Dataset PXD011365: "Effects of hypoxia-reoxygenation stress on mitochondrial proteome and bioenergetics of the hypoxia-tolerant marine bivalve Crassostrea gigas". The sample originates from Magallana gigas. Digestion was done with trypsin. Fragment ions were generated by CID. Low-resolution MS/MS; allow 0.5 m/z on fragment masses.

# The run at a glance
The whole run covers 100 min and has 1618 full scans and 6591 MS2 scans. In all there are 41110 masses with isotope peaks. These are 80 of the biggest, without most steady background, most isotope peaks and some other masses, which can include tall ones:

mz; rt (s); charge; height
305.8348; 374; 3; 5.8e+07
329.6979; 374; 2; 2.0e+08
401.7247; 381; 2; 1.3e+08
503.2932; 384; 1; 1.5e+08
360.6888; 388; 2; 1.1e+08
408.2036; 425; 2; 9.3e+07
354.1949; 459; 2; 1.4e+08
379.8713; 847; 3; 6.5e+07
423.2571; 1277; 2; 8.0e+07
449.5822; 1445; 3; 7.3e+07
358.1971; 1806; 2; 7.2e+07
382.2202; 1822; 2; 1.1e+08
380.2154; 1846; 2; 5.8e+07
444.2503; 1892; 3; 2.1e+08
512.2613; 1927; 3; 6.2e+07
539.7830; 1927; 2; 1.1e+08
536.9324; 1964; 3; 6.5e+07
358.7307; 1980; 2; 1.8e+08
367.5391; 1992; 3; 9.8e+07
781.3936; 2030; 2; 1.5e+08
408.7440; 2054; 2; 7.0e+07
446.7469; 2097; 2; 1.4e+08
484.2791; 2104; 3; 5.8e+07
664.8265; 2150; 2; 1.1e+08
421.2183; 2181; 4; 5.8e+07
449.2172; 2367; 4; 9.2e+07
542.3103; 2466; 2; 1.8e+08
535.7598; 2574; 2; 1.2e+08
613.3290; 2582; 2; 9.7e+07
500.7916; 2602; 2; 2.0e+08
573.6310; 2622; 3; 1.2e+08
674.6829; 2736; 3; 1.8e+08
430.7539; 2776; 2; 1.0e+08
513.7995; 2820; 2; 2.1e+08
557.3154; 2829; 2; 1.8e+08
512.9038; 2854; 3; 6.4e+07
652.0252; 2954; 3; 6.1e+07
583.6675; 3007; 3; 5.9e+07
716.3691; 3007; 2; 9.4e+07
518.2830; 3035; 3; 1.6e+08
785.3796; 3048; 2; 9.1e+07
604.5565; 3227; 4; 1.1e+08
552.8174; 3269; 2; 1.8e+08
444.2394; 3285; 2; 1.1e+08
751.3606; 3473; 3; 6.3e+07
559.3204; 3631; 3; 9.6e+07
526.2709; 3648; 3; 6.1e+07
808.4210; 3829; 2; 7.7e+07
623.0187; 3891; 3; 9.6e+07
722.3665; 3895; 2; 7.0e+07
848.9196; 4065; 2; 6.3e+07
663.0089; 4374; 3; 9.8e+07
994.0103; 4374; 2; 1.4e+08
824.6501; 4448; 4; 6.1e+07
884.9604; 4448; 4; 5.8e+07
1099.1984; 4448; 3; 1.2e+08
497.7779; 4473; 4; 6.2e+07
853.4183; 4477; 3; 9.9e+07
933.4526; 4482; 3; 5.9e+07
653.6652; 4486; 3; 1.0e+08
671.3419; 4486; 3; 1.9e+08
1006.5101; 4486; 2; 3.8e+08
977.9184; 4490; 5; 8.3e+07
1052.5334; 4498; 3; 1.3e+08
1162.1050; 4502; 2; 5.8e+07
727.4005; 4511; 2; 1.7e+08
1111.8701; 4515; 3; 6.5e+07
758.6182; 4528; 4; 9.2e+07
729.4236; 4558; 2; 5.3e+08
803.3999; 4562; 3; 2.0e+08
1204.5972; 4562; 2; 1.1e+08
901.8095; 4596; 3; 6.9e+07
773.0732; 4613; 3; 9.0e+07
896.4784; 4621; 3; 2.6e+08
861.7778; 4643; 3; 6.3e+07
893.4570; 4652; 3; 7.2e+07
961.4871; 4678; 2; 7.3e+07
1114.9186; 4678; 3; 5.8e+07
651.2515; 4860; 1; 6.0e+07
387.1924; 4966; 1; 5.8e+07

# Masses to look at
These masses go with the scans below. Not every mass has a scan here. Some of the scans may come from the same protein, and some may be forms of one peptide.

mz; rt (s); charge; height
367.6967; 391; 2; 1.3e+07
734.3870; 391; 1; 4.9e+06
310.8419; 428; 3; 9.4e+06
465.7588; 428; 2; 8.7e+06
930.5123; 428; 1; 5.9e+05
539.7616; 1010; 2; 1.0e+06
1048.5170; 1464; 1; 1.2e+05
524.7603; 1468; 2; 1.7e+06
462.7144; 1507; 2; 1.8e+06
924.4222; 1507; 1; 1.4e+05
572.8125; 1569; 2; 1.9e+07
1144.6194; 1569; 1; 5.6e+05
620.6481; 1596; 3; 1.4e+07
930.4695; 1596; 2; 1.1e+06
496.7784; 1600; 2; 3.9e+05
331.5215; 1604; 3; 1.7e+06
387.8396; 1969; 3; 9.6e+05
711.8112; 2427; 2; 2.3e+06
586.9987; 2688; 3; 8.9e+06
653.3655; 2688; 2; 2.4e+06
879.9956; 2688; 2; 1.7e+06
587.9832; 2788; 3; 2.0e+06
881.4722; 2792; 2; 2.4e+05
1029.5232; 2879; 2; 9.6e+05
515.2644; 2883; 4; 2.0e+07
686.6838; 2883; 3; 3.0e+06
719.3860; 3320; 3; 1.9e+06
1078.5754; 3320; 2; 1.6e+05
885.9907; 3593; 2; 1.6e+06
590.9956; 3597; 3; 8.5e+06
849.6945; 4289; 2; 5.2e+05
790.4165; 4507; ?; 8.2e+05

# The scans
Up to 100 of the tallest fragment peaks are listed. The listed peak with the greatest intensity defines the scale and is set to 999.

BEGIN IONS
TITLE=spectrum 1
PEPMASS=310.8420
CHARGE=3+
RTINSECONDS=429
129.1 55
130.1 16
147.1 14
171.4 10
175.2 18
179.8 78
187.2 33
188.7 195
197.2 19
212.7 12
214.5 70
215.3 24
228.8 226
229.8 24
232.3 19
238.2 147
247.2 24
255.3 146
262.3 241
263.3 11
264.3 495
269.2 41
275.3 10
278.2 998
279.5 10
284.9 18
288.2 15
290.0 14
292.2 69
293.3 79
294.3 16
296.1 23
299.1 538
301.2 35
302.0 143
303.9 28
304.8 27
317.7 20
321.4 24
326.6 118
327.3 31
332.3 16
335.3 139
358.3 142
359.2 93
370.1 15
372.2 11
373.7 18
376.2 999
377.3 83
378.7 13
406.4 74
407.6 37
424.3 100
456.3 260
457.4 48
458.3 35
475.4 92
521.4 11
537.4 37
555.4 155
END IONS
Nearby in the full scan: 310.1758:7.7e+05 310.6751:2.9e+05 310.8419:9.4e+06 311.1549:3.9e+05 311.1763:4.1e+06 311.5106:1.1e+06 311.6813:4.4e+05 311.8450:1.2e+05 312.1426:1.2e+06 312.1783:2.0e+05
Interpretation: GRIEVNSR (near certain, 99%)
Protein: Dihydrolipoyl dehydrogenase (A0A8W8LVQ0, Magallana gigas)
Fragment assignments: y2 262.3, y3 376.2, y3²⁺ 188.7, y4 475.4, y4²⁺ 238.2, b3 327.3, b4 456.3, b4²⁺ 228.8, b5 555.4, b5²⁺ 278.2, b6²⁺ 335.3, y3-H2O 358.3, b5-H2O 537.4, y3 M+1 377.3

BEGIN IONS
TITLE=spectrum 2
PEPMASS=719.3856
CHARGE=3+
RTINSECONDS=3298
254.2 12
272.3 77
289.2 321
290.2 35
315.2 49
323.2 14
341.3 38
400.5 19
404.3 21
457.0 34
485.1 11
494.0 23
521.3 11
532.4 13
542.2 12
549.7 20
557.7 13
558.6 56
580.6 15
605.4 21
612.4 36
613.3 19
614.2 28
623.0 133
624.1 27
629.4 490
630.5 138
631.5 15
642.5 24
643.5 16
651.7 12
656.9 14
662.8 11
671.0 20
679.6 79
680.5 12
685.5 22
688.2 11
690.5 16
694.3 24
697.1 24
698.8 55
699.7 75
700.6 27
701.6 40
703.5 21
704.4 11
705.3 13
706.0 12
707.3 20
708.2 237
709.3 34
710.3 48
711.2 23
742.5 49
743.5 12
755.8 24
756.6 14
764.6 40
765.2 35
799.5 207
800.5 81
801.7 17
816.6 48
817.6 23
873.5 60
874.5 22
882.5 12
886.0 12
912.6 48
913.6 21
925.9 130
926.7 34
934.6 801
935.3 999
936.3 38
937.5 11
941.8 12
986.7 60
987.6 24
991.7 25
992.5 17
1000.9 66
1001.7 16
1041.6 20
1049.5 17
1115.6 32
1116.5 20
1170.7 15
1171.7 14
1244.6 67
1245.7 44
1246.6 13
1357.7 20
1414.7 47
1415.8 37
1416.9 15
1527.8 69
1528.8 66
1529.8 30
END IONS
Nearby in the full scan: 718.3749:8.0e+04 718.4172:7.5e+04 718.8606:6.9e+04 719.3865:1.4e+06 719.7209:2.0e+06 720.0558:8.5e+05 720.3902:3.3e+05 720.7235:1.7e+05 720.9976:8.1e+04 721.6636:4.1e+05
Interpretation: RPFTSNIGLEELGIPKDNR (near certain, 99%)
Protein: Dihydrolipoyl dehydrogenase (A0A8W8LVQ0, Magallana gigas)
Fragment assignments: y2 289.2, y3 404.3, y5 629.4, y5²⁺ 315.2, y6 742.5, y7 799.5, y8 912.6, y9 1041.6, y10 1170.7, y11²⁺ 642.5, b6 703.5, b7 816.6, b8 873.5, b9 986.7, b9²⁺ 494.0, b10 1115.6, b11 1244.6, b11²⁺ 623.0, b12 1357.7, b12²⁺ 679.6, b13 1414.7, b13²⁺ 708.2, b14 1527.8, b14²⁺ 764.6, b17²⁺ 934.6, y2-NH3 272.3, y5-NH3 612.4, b6-H2O 685.5, b17-H2O²⁺ or b17-NH3²⁺ 925.9, y5-NH3 M+1 613.3, y5 M+1 630.5, b6 M+1 704.4, y6 M+1 743.5, y7 M+1 800.5, b7 M+1 817.6, b8 M+1 874.5, y8 M+1 913.6, b9 M+1 987.6, b10 M+1 1116.5, b11 M+1 1245.7, b13 M+1 1415.8, b14 M+1 1528.8

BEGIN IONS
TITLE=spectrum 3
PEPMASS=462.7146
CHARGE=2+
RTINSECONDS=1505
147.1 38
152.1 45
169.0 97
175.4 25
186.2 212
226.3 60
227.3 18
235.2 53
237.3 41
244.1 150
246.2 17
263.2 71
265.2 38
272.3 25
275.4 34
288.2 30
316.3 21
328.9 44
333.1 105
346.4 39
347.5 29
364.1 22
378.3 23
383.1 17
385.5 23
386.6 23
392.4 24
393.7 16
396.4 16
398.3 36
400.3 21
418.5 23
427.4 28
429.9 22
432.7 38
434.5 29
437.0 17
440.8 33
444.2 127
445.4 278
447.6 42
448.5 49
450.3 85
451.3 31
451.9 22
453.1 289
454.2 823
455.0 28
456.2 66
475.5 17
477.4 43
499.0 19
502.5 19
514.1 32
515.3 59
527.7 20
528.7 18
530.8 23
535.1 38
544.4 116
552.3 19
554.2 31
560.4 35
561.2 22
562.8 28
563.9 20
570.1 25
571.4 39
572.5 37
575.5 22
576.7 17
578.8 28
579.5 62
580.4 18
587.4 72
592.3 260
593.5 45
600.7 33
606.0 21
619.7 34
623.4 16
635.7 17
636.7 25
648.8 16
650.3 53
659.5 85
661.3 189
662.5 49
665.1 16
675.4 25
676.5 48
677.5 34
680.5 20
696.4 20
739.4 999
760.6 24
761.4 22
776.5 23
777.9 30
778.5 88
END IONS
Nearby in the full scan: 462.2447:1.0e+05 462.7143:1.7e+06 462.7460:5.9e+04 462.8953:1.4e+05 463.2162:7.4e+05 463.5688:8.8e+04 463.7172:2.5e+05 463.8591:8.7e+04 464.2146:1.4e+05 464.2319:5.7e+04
Interpretation: GQFDMAQK (near certain, 99%)
Protein: Putative serine carboxypeptidase CPVL (CGI_10007785, K1Q7K0, Magallana gigas)
Fragment assignments: y1 147.1, y3 346.4, y4 477.4, y5 592.3, y6 739.4, b2 186.2, b3 333.1, b6 650.3, b7 778.5, b2-NH3 169.0, y5 M+1 593.5

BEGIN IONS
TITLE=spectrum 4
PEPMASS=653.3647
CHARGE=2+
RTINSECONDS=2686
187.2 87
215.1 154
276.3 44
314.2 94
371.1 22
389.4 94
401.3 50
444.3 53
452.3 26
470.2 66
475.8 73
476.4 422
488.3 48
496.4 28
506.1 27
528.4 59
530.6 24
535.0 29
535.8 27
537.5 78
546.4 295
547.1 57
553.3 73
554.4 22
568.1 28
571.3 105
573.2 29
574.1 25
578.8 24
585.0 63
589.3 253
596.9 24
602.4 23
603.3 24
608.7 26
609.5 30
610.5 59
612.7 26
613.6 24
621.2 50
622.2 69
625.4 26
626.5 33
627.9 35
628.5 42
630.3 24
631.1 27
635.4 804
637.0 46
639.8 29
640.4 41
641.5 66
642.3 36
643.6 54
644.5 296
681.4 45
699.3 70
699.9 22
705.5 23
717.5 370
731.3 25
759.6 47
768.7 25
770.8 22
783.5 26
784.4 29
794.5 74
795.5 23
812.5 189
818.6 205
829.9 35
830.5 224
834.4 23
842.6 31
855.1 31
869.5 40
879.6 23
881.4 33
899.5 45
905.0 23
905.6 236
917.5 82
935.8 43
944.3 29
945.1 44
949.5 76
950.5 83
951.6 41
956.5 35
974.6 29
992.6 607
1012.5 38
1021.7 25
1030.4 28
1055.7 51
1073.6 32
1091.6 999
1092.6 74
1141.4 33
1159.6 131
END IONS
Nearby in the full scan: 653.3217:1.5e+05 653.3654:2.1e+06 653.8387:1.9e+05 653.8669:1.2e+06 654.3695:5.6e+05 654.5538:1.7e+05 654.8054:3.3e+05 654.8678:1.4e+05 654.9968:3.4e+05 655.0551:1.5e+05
Interpretation: TIVSSTGALSLEK (near certain, 99%)
Protein: Dihydrolipoyl dehydrogenase (A0A8W8LVQ0, Magallana gigas)
Fragment assignments: y2 276.3, y3 389.4, y4 476.4, y7 717.5, y8 818.6, y9 905.6, y10 992.6, y11 1091.6, y11²⁺ 546.4, b2 215.1, b3 314.2, b4 401.3, b5 488.3, b9 830.5, b10 917.5, b12 1159.6, y10-H2O 974.6, y11-H2O 1073.6, b6-H2O 571.3, b9-H2O 812.5, b10-H2O 899.5, a2 187.2, y5 or b6 589.3, precursor-H2O²⁺ 644.5, y11 M+1 1092.6

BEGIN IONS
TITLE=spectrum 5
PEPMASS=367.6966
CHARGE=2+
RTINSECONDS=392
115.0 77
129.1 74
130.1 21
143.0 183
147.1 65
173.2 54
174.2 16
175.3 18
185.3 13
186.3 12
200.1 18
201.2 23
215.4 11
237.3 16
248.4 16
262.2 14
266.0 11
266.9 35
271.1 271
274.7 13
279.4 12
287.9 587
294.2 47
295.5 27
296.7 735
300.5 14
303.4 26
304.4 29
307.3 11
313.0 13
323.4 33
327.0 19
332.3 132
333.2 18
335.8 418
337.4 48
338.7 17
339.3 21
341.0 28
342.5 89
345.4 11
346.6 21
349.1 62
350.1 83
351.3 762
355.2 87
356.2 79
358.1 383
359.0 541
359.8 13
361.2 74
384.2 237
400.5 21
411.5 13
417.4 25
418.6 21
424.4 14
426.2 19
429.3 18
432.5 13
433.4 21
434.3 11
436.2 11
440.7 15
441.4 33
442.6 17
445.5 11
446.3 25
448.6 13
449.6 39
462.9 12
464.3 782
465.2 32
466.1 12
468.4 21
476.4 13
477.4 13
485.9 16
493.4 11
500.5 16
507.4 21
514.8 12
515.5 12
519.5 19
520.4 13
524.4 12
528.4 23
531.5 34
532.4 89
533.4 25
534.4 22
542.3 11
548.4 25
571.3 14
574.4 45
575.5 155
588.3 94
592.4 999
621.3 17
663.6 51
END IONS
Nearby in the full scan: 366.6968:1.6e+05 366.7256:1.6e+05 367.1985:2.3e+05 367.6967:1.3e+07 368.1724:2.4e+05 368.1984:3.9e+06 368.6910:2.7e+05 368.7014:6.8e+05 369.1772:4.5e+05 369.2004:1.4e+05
Interpretation: AAQLGM[Oxidation]K (near certain, 99%)
Protein: Dihydrolipoyl dehydrogenase (A0A8W8LVQ0, Magallana gigas)
Fragment assignments: y1 147.1, y2 294.2, y3 351.3, y4 464.3, y5 592.4, y5²⁺ 296.7, y6²⁺ 332.3, b2 143.0, b3 271.1, b4 384.2, b6 588.3, y1-H2O 129.1, a2 115.0, precursor-H2O²⁺ 359.0, y4 M+1 465.2

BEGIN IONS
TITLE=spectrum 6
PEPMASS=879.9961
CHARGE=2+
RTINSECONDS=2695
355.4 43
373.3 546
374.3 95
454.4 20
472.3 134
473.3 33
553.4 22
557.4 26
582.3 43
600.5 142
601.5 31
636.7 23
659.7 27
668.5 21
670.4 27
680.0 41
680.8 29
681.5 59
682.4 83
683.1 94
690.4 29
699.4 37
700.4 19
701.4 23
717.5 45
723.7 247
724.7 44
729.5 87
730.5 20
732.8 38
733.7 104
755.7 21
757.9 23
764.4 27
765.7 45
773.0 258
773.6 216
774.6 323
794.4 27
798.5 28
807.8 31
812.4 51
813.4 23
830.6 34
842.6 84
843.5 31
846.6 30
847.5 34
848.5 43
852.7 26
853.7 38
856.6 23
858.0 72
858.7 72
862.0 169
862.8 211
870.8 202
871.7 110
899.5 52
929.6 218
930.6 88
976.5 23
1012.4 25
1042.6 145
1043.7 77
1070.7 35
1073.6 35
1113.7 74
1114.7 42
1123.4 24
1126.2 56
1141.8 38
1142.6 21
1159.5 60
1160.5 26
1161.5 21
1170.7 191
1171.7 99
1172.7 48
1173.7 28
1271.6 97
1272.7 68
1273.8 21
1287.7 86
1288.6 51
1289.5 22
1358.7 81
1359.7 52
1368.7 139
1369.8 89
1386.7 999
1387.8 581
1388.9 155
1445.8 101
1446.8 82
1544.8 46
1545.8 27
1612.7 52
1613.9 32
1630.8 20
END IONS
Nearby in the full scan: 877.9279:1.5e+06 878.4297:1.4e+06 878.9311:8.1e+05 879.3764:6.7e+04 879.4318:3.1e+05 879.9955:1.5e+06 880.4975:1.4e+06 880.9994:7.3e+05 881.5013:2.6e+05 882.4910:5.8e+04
Compared with scan 4, this peptide measures about 453.26 Da heavier. Recurring here: that scan's b9. Moved by the same mass: that scan's y2 to 729.5 (y6 here), y3 to 842.6 (y7 here), y4 to 929.6 (y8 here), y7 to 1170.7 (y11 here), y8 to 1271.6 (y12 here).
Interpretation: TIVSSTGALSLEKVPEK (near certain, 99%)
Protein: Dihydrolipoyl dehydrogenase (A0A8W8LVQ0, Magallana gigas)
Fragment assignments: y3 373.3, y4 472.3, y5 600.5, y6 729.5, y7 842.6, y8 929.6, y9 1042.6, y10 1113.7, y10²⁺ 557.4, y11 1170.7, y12 1271.6, y13 1358.7, y13²⁺ 680.0, y14 1445.8, y14²⁺ 723.7, y15 1544.8, y15²⁺ 773.0, b8 717.5, b9 830.6, b13 1287.7, b14 1386.7, y4-H2O 454.4, y5-H2O 582.3, b8-H2O 699.4, b9-H2O 812.4, b10-H2O 899.5, b14-H2O 1368.7, precursor-H2O²⁺ 870.8, y3 M+1 374.3, y4 M+1 473.3, y5 M+1 601.5, y6 M+1 730.5, b9-H2O M+1 813.4, y7 M+1 843.5, y8 M+1 930.6, y9 M+1 1043.7, y10 M+1 1114.7, y11 M+1 1171.7, y12 M+1 1272.7, b13 M+1 1288.6, y13 M+1 1359.7, b14-H2O M+1 1369.8, b14 M+1 1387.8, y14 M+1 1446.8, y15 M+1 1545.8

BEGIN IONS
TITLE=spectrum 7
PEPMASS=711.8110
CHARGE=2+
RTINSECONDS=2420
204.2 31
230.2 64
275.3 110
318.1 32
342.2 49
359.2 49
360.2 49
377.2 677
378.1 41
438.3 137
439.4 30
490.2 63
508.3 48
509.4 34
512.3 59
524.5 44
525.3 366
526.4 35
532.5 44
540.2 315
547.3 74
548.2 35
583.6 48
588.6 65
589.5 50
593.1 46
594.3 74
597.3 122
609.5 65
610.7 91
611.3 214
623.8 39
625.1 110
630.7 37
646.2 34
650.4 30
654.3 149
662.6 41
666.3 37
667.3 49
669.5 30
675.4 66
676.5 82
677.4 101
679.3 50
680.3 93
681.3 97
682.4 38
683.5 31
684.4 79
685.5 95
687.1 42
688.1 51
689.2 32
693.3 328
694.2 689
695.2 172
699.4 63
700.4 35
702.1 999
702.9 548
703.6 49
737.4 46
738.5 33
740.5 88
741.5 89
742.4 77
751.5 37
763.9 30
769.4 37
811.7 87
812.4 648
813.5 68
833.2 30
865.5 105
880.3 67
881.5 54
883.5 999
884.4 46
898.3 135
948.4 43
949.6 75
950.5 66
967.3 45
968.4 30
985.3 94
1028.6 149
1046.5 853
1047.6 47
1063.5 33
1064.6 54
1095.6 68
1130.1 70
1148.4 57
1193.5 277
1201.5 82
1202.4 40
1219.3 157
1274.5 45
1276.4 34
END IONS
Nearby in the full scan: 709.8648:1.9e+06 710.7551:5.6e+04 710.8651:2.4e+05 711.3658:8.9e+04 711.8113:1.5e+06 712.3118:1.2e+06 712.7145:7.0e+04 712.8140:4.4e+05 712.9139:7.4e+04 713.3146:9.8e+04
Interpretation: NDFYATGESYAGK (near certain, 99%)
Protein: Putative serine carboxypeptidase CPVL (CGI_10007785, K1Q7K0, Magallana gigas)
Fragment assignments: y2 204.2, y3 275.3, y4 438.3, y5 525.3, y6 654.3, y8 812.4, y9 883.5, y10 1046.5, y11 1193.5, y11²⁺ 597.3, b2 230.2, b3 377.2, b4 540.2, b5 611.3, b7 769.4, b8 898.3, b9 985.3, b10 1148.4, y5-NH3 508.3, y9-H2O 865.5, y10-H2O 1028.6, b3-H2O 359.2, b5-NH3 594.3, b11-H2O 1201.5, a4 512.3, precursor-H2O²⁺ 702.9, b3 M+1 378.1, y4 M+1 439.4, y5 M+1 526.4, y8 M+1 813.5, y9 M+1 884.4, y10 M+1 1047.6

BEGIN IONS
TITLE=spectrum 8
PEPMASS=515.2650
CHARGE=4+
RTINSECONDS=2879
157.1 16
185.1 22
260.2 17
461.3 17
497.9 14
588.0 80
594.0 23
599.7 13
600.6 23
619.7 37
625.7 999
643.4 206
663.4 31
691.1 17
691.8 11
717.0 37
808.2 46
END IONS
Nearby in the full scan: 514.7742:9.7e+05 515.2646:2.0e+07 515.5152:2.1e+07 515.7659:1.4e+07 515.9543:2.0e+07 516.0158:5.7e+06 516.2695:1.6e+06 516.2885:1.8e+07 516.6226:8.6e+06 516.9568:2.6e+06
Interpretation: ALLNNSHFYHLATSNDLK (very likely, 90%)
Protein: Dihydrolipoyl dehydrogenase (A0A8W8LVQ0, Magallana gigas)
Fragment assignments: y2 260.2, y15³⁺ 588.0, y16³⁺ 625.7, y17³⁺ 663.4, b2 185.1, b16³⁺ 600.6

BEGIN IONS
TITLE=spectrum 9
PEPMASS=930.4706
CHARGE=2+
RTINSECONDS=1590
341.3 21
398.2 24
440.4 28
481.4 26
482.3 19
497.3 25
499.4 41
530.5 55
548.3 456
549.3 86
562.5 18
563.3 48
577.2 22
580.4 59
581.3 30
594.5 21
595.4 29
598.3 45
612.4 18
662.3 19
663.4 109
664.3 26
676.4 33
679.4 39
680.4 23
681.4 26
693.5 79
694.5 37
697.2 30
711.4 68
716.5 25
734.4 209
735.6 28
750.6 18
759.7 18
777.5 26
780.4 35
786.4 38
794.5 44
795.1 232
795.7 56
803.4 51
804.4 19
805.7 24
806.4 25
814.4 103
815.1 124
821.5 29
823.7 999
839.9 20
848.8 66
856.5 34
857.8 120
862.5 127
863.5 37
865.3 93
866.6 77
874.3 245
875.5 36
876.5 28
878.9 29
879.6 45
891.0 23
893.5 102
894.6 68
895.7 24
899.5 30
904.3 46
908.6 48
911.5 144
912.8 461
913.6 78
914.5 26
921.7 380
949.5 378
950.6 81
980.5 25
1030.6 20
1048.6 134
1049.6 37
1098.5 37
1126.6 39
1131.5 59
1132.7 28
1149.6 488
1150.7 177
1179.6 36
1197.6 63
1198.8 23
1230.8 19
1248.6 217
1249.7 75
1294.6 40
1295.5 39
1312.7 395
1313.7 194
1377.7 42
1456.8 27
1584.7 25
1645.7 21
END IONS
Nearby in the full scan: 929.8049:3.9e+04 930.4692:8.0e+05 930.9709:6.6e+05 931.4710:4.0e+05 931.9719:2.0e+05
Interpretation: ITGPNEVTVSKADGSQEK (near certain, 99%)
Protein: Dihydrolipoyl dehydrogenase (A0A8W8LVQ0, Magallana gigas)
Fragment assignments: y5 548.3, y6 663.4, y7 734.4, y8 862.5, y9 949.5, y10 1048.6, y11 1149.6, y12 1248.6, y13 1377.7, y15²⁺ 795.1, y16²⁺ 823.7, y17²⁺ 874.3, b6 612.4, b7 711.4, b9 911.5, b11 1126.6, b12 1197.6, b13 1312.7, b15 1456.8, b17²⁺ 857.8, y10-H2O 1030.6, y11-H2O 1131.5, y12-H2O 1230.8, y16-H2O²⁺ 814.4, b6-NH3 595.4, b7-H2O 693.5, b8-H2O 794.5, b9-H2O 893.5, b10-H2O 980.5, b12-H2O 1179.6, b13-H2O 1294.6, a4 341.3, precursor-H2O²⁺ 921.7, y5 M+1 549.3, y6 M+1 664.3, y8 M+1 863.5, y9 M+1 950.6, y10 M+1 1049.6, y11 M+1 1150.7, b12 M+1 1198.8, y12 M+1 1249.7, b13-H2O M+1 1295.5, b13 M+1 1313.7

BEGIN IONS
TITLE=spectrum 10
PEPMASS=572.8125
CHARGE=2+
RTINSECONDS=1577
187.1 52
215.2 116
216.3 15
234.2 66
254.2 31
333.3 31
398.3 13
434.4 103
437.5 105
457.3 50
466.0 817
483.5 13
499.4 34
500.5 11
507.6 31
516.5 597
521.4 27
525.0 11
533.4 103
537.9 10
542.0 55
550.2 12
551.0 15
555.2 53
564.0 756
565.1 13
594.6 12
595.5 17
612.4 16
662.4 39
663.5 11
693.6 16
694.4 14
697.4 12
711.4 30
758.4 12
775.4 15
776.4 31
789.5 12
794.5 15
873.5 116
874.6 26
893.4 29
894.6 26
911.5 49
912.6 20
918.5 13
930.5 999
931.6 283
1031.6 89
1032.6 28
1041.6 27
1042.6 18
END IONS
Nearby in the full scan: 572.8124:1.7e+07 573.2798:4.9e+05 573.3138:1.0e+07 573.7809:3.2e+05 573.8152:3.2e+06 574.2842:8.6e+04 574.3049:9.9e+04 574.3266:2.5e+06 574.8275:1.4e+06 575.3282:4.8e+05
Compared with scan 9, this peptide measures about 715.32 Da lighter. Shared peaks include that scan's b7 and b9. Moved by the same mass: that scan's y9 to 234.2 (y2 here), y10 to 333.3 (y3 here), y11 to 434.4 (y4 here), y12 to 533.4 (y5 here), y13 to 662.4 (y6 here).
Interpretation: ITGPNEVTVSK (near certain, 99%)
Protein: Dihydrolipoyl dehydrogenase (A0A8W8LVQ0, Magallana gigas)
Fragment assignments: y2 234.2, y3 333.3, y4 434.4, y5 533.4, y6 662.4, y7 776.4, y8 873.5, y8²⁺ 437.5, y9 930.5, y9²⁺ 466.0, y10 1031.6, y10²⁺ 516.5, b2 215.2, b7 711.4, b9 911.5, b3-H2O 254.2, b9-H2O 893.4, a2 187.1, precursor-H2O²⁺ 564.0, y6 M+1 663.5, y8 M+1 874.6, y9 M+1 931.6, y10 M+1 1032.6

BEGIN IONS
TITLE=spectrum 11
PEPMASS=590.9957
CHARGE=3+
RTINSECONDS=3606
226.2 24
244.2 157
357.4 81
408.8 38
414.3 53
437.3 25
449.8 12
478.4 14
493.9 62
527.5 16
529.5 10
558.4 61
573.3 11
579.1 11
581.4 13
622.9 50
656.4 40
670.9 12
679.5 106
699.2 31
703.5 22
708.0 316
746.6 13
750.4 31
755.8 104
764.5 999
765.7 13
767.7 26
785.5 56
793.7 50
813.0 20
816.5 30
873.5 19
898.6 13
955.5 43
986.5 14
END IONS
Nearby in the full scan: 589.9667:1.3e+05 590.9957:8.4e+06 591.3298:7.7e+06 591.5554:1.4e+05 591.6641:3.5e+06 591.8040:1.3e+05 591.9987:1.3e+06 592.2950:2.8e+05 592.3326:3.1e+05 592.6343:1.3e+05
Against scan 2, this peptide measures about 385.17 Da lighter. Shared peaks include that scan's b6, b7, b8, b9²⁺, b11²⁺, b12²⁺, b13²⁺ and b14²⁺. Moved by the same mass: that scan's y5 to 244.2 (y2 here), y6 to 357.4 (y3 here), y7 to 414.3 (y4 here), y9 to 656.4 (y6 here), y10 to 785.5 (y7 here).
Interpretation: RPFTSNIGLEELGIPK (near certain, 99%)
Protein: Dihydrolipoyl dehydrogenase (A0A8W8LVQ0, Magallana gigas)
Fragment assignments: y2 244.2, y3 357.4, y4 414.3, y6 656.4, y7 785.5, y8 898.6, y9 955.5, b6 703.5, b7 816.5, b7²⁺ 408.8, b8 873.5, b8²⁺ 437.3, b9²⁺ 493.9, b10²⁺ 558.4, b11²⁺ 622.9, b12²⁺ 679.5, b13²⁺ 708.0, b14²⁺ 764.5, b14-H2O²⁺ 755.8

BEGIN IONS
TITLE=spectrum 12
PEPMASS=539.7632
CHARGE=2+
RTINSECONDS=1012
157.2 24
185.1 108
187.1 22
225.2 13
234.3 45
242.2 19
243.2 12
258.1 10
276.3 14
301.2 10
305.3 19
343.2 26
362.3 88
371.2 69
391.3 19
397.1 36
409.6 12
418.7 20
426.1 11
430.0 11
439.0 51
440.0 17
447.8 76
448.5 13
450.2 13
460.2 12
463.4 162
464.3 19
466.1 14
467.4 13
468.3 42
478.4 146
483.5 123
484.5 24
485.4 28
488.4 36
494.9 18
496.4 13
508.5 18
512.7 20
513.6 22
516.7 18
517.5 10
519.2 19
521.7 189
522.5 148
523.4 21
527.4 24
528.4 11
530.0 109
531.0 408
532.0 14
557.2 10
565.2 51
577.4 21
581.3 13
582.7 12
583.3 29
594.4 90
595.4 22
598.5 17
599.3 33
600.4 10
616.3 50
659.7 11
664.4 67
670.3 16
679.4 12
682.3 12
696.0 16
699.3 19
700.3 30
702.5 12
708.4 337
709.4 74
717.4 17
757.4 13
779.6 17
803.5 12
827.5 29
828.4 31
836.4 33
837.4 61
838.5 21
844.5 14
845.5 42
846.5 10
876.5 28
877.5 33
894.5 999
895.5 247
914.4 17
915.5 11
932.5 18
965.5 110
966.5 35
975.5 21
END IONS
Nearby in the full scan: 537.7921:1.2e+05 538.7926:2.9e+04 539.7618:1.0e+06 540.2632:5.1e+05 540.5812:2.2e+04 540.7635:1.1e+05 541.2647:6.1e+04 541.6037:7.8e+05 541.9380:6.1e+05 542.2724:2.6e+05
Interpretation: LAGENMTGASK (near certain, 99%)
Protein: Apoptosis-inducing factor 1, mitochondrial (CGI_10005410, K1QYF5, Magallana gigas)
Fragment assignments: y2 234.3, y4 362.3, y5 463.4, y6 594.4, y7 708.4, y8 837.4, y9 894.5, y9²⁺ 447.8, y10 965.5, y10²⁺ 483.5, b2 185.1, b4 371.2, b5 485.4, b6 616.3, b9 845.5, y6-NH3 577.4, y9-H2O 876.5, b5-NH3 468.3, b6-NH3 599.3, b7-NH3 700.3, b9-H2O 827.5, b9-NH3 828.4, a2 157.2, a4 343.2, precursor-H2O²⁺ 531.0, y5 M+1 464.3, y6 M+1 595.4, b6-NH3 M+1 600.4, y7 M+1 709.4, y8 M+1 838.5, b9 M+1 846.5, y9 M+1 895.5, y10 M+1 966.5

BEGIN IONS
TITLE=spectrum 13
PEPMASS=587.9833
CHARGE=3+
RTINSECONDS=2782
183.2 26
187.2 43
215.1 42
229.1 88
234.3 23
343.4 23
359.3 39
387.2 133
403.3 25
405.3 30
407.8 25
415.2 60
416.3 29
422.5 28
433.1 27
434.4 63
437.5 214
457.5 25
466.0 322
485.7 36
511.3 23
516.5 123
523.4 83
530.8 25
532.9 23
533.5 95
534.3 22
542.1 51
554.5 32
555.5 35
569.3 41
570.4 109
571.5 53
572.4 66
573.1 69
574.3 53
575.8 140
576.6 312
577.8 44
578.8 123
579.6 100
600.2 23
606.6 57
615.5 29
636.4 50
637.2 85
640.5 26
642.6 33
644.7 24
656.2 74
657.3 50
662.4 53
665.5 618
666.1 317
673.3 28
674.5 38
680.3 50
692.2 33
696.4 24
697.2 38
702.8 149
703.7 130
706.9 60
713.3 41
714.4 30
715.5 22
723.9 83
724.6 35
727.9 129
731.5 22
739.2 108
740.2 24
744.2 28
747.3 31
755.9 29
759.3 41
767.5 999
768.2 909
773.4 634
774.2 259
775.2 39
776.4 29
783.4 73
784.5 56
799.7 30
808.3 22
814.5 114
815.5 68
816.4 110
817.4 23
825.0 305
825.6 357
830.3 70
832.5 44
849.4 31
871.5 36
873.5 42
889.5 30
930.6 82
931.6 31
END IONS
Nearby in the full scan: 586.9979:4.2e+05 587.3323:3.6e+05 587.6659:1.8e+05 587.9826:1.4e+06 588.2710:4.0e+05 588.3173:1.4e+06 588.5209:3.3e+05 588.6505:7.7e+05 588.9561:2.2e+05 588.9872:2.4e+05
Compared with scan 10, the neutral mass is about 617.32 Da heavier. The peaks in common include that scan's y4, y5, y6, y8, y8²⁺, y9, y9²⁺ and y10²⁺. Moved by the same mass: that scan's b2 to 832.5 (b8 here).
Interpretation: IDGFGKITGPNEVTVSK (near certain, 99%)
Protein: Dihydrolipoyl dehydrogenase (A0A8W8LVQ0, Magallana gigas)
Fragment assignments: y2 234.3, y4 434.4, y5 533.5, y6 662.4, y8 873.5, y8²⁺ 437.5, y9 930.6, y9²⁺ 466.0, y10²⁺ 516.5, y12²⁺ 637.2, y13²⁺ 665.5, y14²⁺ 739.2, y15²⁺ 767.5, y16²⁺ 825.0, b2 229.1, b4 433.1, b7 731.5, b8 832.5, b9 889.5, b8-H2O 814.5, b8-H2O M+1 815.5, y9 M+1 931.6

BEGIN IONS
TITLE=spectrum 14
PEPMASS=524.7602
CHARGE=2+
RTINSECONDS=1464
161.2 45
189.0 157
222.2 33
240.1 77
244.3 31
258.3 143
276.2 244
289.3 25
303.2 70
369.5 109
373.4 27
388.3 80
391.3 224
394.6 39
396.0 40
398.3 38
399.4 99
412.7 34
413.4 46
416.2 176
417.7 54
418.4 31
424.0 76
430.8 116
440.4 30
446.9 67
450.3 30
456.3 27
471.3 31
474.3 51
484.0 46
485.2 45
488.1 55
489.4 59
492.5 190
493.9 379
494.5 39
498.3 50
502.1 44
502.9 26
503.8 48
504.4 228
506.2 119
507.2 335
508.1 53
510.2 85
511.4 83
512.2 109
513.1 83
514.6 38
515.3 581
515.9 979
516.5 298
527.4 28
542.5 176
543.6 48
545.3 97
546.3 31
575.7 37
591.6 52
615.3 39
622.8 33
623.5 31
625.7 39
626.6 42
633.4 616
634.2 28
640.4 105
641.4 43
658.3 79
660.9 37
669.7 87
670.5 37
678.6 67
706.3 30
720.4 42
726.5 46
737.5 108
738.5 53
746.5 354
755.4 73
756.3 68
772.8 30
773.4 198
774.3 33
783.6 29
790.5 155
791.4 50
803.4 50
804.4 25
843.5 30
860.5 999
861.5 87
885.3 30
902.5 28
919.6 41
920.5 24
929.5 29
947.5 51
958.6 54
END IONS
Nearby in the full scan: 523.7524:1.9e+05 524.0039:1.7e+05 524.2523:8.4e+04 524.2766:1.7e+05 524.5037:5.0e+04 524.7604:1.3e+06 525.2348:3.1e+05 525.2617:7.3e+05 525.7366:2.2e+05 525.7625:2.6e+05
Interpretation: TSNLELDEK (near certain, 99%)
Protein: Apoptosis-inducing factor 1, mitochondrial (CGI_10005410, K1QYF5, Magallana gigas)
Fragment assignments: y2 276.2, y3 391.3, y4 504.4, y5 633.4, y6 746.5, y7 860.5, y7²⁺ 430.8, y8 947.5, b2 189.0, b3 303.2, b4 416.2, b5 545.3, b6 658.3, b7 773.4, b8 902.5, y2-H2O 258.3, y8-H2O 929.5, b4-H2O 398.3, b6-H2O 640.4, b7-H2O 755.4, a2 161.2, precursor-H2O²⁺ 515.9, b5 M+1 546.3, y5 M+1 634.2, b7 M+1 774.3, y7 M+1 861.5

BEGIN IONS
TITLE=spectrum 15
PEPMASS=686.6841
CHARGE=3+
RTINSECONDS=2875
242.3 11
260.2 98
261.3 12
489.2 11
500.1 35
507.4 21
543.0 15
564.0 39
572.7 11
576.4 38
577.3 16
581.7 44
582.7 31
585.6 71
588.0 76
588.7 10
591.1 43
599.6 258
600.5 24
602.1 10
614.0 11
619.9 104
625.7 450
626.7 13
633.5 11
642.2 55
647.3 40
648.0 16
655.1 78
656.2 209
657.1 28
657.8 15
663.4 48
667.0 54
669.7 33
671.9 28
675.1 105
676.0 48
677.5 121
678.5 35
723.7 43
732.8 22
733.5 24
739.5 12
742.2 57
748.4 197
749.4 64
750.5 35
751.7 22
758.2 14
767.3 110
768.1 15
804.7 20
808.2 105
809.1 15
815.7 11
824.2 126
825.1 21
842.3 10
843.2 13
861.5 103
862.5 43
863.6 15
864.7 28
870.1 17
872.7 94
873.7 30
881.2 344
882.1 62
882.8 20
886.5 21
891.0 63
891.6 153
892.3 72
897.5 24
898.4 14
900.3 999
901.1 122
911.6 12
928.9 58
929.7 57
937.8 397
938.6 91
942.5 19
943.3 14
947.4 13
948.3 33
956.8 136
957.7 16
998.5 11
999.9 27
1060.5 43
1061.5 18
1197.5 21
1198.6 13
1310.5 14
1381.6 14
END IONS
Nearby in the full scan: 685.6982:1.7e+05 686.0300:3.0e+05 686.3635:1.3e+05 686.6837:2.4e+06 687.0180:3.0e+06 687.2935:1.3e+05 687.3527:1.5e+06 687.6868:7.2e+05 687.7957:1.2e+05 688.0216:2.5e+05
Interpretation: ALLNNSHFYHLATSNDLK (near certain, 99%)
Protein: Dihydrolipoyl dehydrogenase (A0A8W8LVQ0, Magallana gigas)
Fragment assignments: y2 260.2, y5 576.4, y6 677.5, y7 748.4, y8 861.5, y9²⁺ 500.1, y11²⁺ 655.1, y13²⁺ 767.3, y14²⁺ 824.2, y15²⁺ 881.2, y16²⁺ 937.8, y16³⁺ 625.7, b8 897.5, b9 1060.5, b10 1197.5, b10²⁺ 599.6, b11²⁺ 656.2, b13²⁺ 742.2, b16²⁺ 900.3, b17²⁺ 956.8, y5 M+1 577.3, y6 M+1 678.5, y7 M+1 749.4, y8 M+1 862.5, b8 M+1 898.4, b9 M+1 1061.5, b10 M+1 1198.6

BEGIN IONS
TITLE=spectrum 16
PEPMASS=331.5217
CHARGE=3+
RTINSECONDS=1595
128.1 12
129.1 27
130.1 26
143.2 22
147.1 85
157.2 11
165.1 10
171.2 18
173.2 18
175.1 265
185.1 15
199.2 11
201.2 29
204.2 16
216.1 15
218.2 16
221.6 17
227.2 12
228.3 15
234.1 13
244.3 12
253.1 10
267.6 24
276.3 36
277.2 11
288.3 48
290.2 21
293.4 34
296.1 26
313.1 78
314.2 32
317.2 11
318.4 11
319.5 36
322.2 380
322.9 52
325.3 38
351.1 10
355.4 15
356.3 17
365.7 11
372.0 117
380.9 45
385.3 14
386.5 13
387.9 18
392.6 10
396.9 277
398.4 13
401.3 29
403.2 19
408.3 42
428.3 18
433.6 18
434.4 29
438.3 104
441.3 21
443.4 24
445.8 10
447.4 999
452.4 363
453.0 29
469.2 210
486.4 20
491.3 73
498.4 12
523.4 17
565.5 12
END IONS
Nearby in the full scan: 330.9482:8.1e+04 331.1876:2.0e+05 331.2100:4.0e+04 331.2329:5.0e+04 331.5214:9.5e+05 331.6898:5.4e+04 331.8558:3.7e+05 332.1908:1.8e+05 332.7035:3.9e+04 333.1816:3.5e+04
Interpretation: VTRIDGFGK (near certain, 99%)
Protein: Dihydrolipoyl dehydrogenase (A0A8W8LVQ0, Magallana gigas)
Fragment assignments: y1 147.1, y4 408.3, y7²⁺ 396.9, y8²⁺ 447.4, b2 201.2, b5²⁺ 293.4, b6²⁺ 322.2, y8-H2O²⁺ 438.3, b4-H2O 452.4

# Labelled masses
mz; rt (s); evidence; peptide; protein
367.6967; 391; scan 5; AAQLGM[Oxidation]K; Dihydrolipoyl dehydrogenase (A0A8W8LVQ0)
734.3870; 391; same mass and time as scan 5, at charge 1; AAQLGM[Oxidation]K; Dihydrolipoyl dehydrogenase (A0A8W8LVQ0)
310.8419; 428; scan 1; GRIEVNSR; Dihydrolipoyl dehydrogenase (A0A8W8LVQ0)
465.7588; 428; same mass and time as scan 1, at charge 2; GRIEVNSR; Dihydrolipoyl dehydrogenase (A0A8W8LVQ0)
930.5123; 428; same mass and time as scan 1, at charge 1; GRIEVNSR; Dihydrolipoyl dehydrogenase (A0A8W8LVQ0)
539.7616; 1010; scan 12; LAGENMTGASK; Apoptosis-inducing factor 1, mitochondrial (K1QYF5)
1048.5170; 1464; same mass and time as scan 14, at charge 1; TSNLELDEK; Apoptosis-inducing factor 1, mitochondrial (K1QYF5)
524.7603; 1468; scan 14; TSNLELDEK; Apoptosis-inducing factor 1, mitochondrial (K1QYF5)
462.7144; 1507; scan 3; GQFDMAQK; Putative serine carboxypeptidase CPVL (K1Q7K0)
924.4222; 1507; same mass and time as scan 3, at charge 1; GQFDMAQK; Putative serine carboxypeptidase CPVL (K1Q7K0)
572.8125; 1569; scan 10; ITGPNEVTVSK; Dihydrolipoyl dehydrogenase (A0A8W8LVQ0)
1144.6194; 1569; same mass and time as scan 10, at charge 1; ITGPNEVTVSK; Dihydrolipoyl dehydrogenase (A0A8W8LVQ0)
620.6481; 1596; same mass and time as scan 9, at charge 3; ITGPNEVTVSKADGSQEK; Dihydrolipoyl dehydrogenase (A0A8W8LVQ0)
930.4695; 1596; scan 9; ITGPNEVTVSKADGSQEK; Dihydrolipoyl dehydrogenase (A0A8W8LVQ0)
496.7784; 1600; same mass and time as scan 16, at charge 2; VTRIDGFGK; Dihydrolipoyl dehydrogenase (A0A8W8LVQ0)
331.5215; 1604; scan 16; VTRIDGFGK; Dihydrolipoyl dehydrogenase (A0A8W8LVQ0)
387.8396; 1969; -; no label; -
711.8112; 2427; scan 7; NDFYATGESYAGK; Putative serine carboxypeptidase CPVL (K1Q7K0)
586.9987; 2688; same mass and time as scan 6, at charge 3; TIVSSTGALSLEKVPEK; Dihydrolipoyl dehydrogenase (A0A8W8LVQ0)
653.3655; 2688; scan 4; TIVSSTGALSLEK; Dihydrolipoyl dehydrogenase (A0A8W8LVQ0)
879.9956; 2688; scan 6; TIVSSTGALSLEKVPEK; Dihydrolipoyl dehydrogenase (A0A8W8LVQ0)
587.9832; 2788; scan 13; IDGFGKITGPNEVTVSK; Dihydrolipoyl dehydrogenase (A0A8W8LVQ0)
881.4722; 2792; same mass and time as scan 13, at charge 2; IDGFGKITGPNEVTVSK; Dihydrolipoyl dehydrogenase (A0A8W8LVQ0)
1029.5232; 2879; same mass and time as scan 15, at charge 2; ALLNNSHFYHLATSNDLK; Dihydrolipoyl dehydrogenase (A0A8W8LVQ0)
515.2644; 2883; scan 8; ALLNNSHFYHLATSNDLK; Dihydrolipoyl dehydrogenase (A0A8W8LVQ0)
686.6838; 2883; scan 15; ALLNNSHFYHLATSNDLK; Dihydrolipoyl dehydrogenase (A0A8W8LVQ0)
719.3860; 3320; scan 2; RPFTSNIGLEELGIPKDNR; Dihydrolipoyl dehydrogenase (A0A8W8LVQ0)
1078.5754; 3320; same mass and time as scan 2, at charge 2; RPFTSNIGLEELGIPKDNR; Dihydrolipoyl dehydrogenase (A0A8W8LVQ0)
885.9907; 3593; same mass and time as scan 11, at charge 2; RPFTSNIGLEELGIPK; Dihydrolipoyl dehydrogenase (A0A8W8LVQ0)
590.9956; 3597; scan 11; RPFTSNIGLEELGIPK; Dihydrolipoyl dehydrogenase (A0A8W8LVQ0)
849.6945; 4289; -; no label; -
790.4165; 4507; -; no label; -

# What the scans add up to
- Scans 1, 2, 4, 5, 6, 8, 9, 10, 11, 13, 15 and 16: 11 peptides of Dihydrolipoyl dehydrogenase (A0A8W8LVQ0, Magallana gigas). These scans cover residues 52-58, 82-99, 139-165, 191-207 and 307-333 of its 500 residues.
- Scans 3 and 7: 2 peptides of Putative serine carboxypeptidase CPVL (CGI_10007785, K1Q7K0, Magallana gigas). These scans cover residues 61-68 and 205-217 of its 511 residues.
- Scans 12 and 14: 2 peptides of Apoptosis-inducing factor 1, mitochondrial (CGI_10005410, K1QYF5, Magallana gigas). These scans cover residues 343-351 and 398-408 of its 543 residues.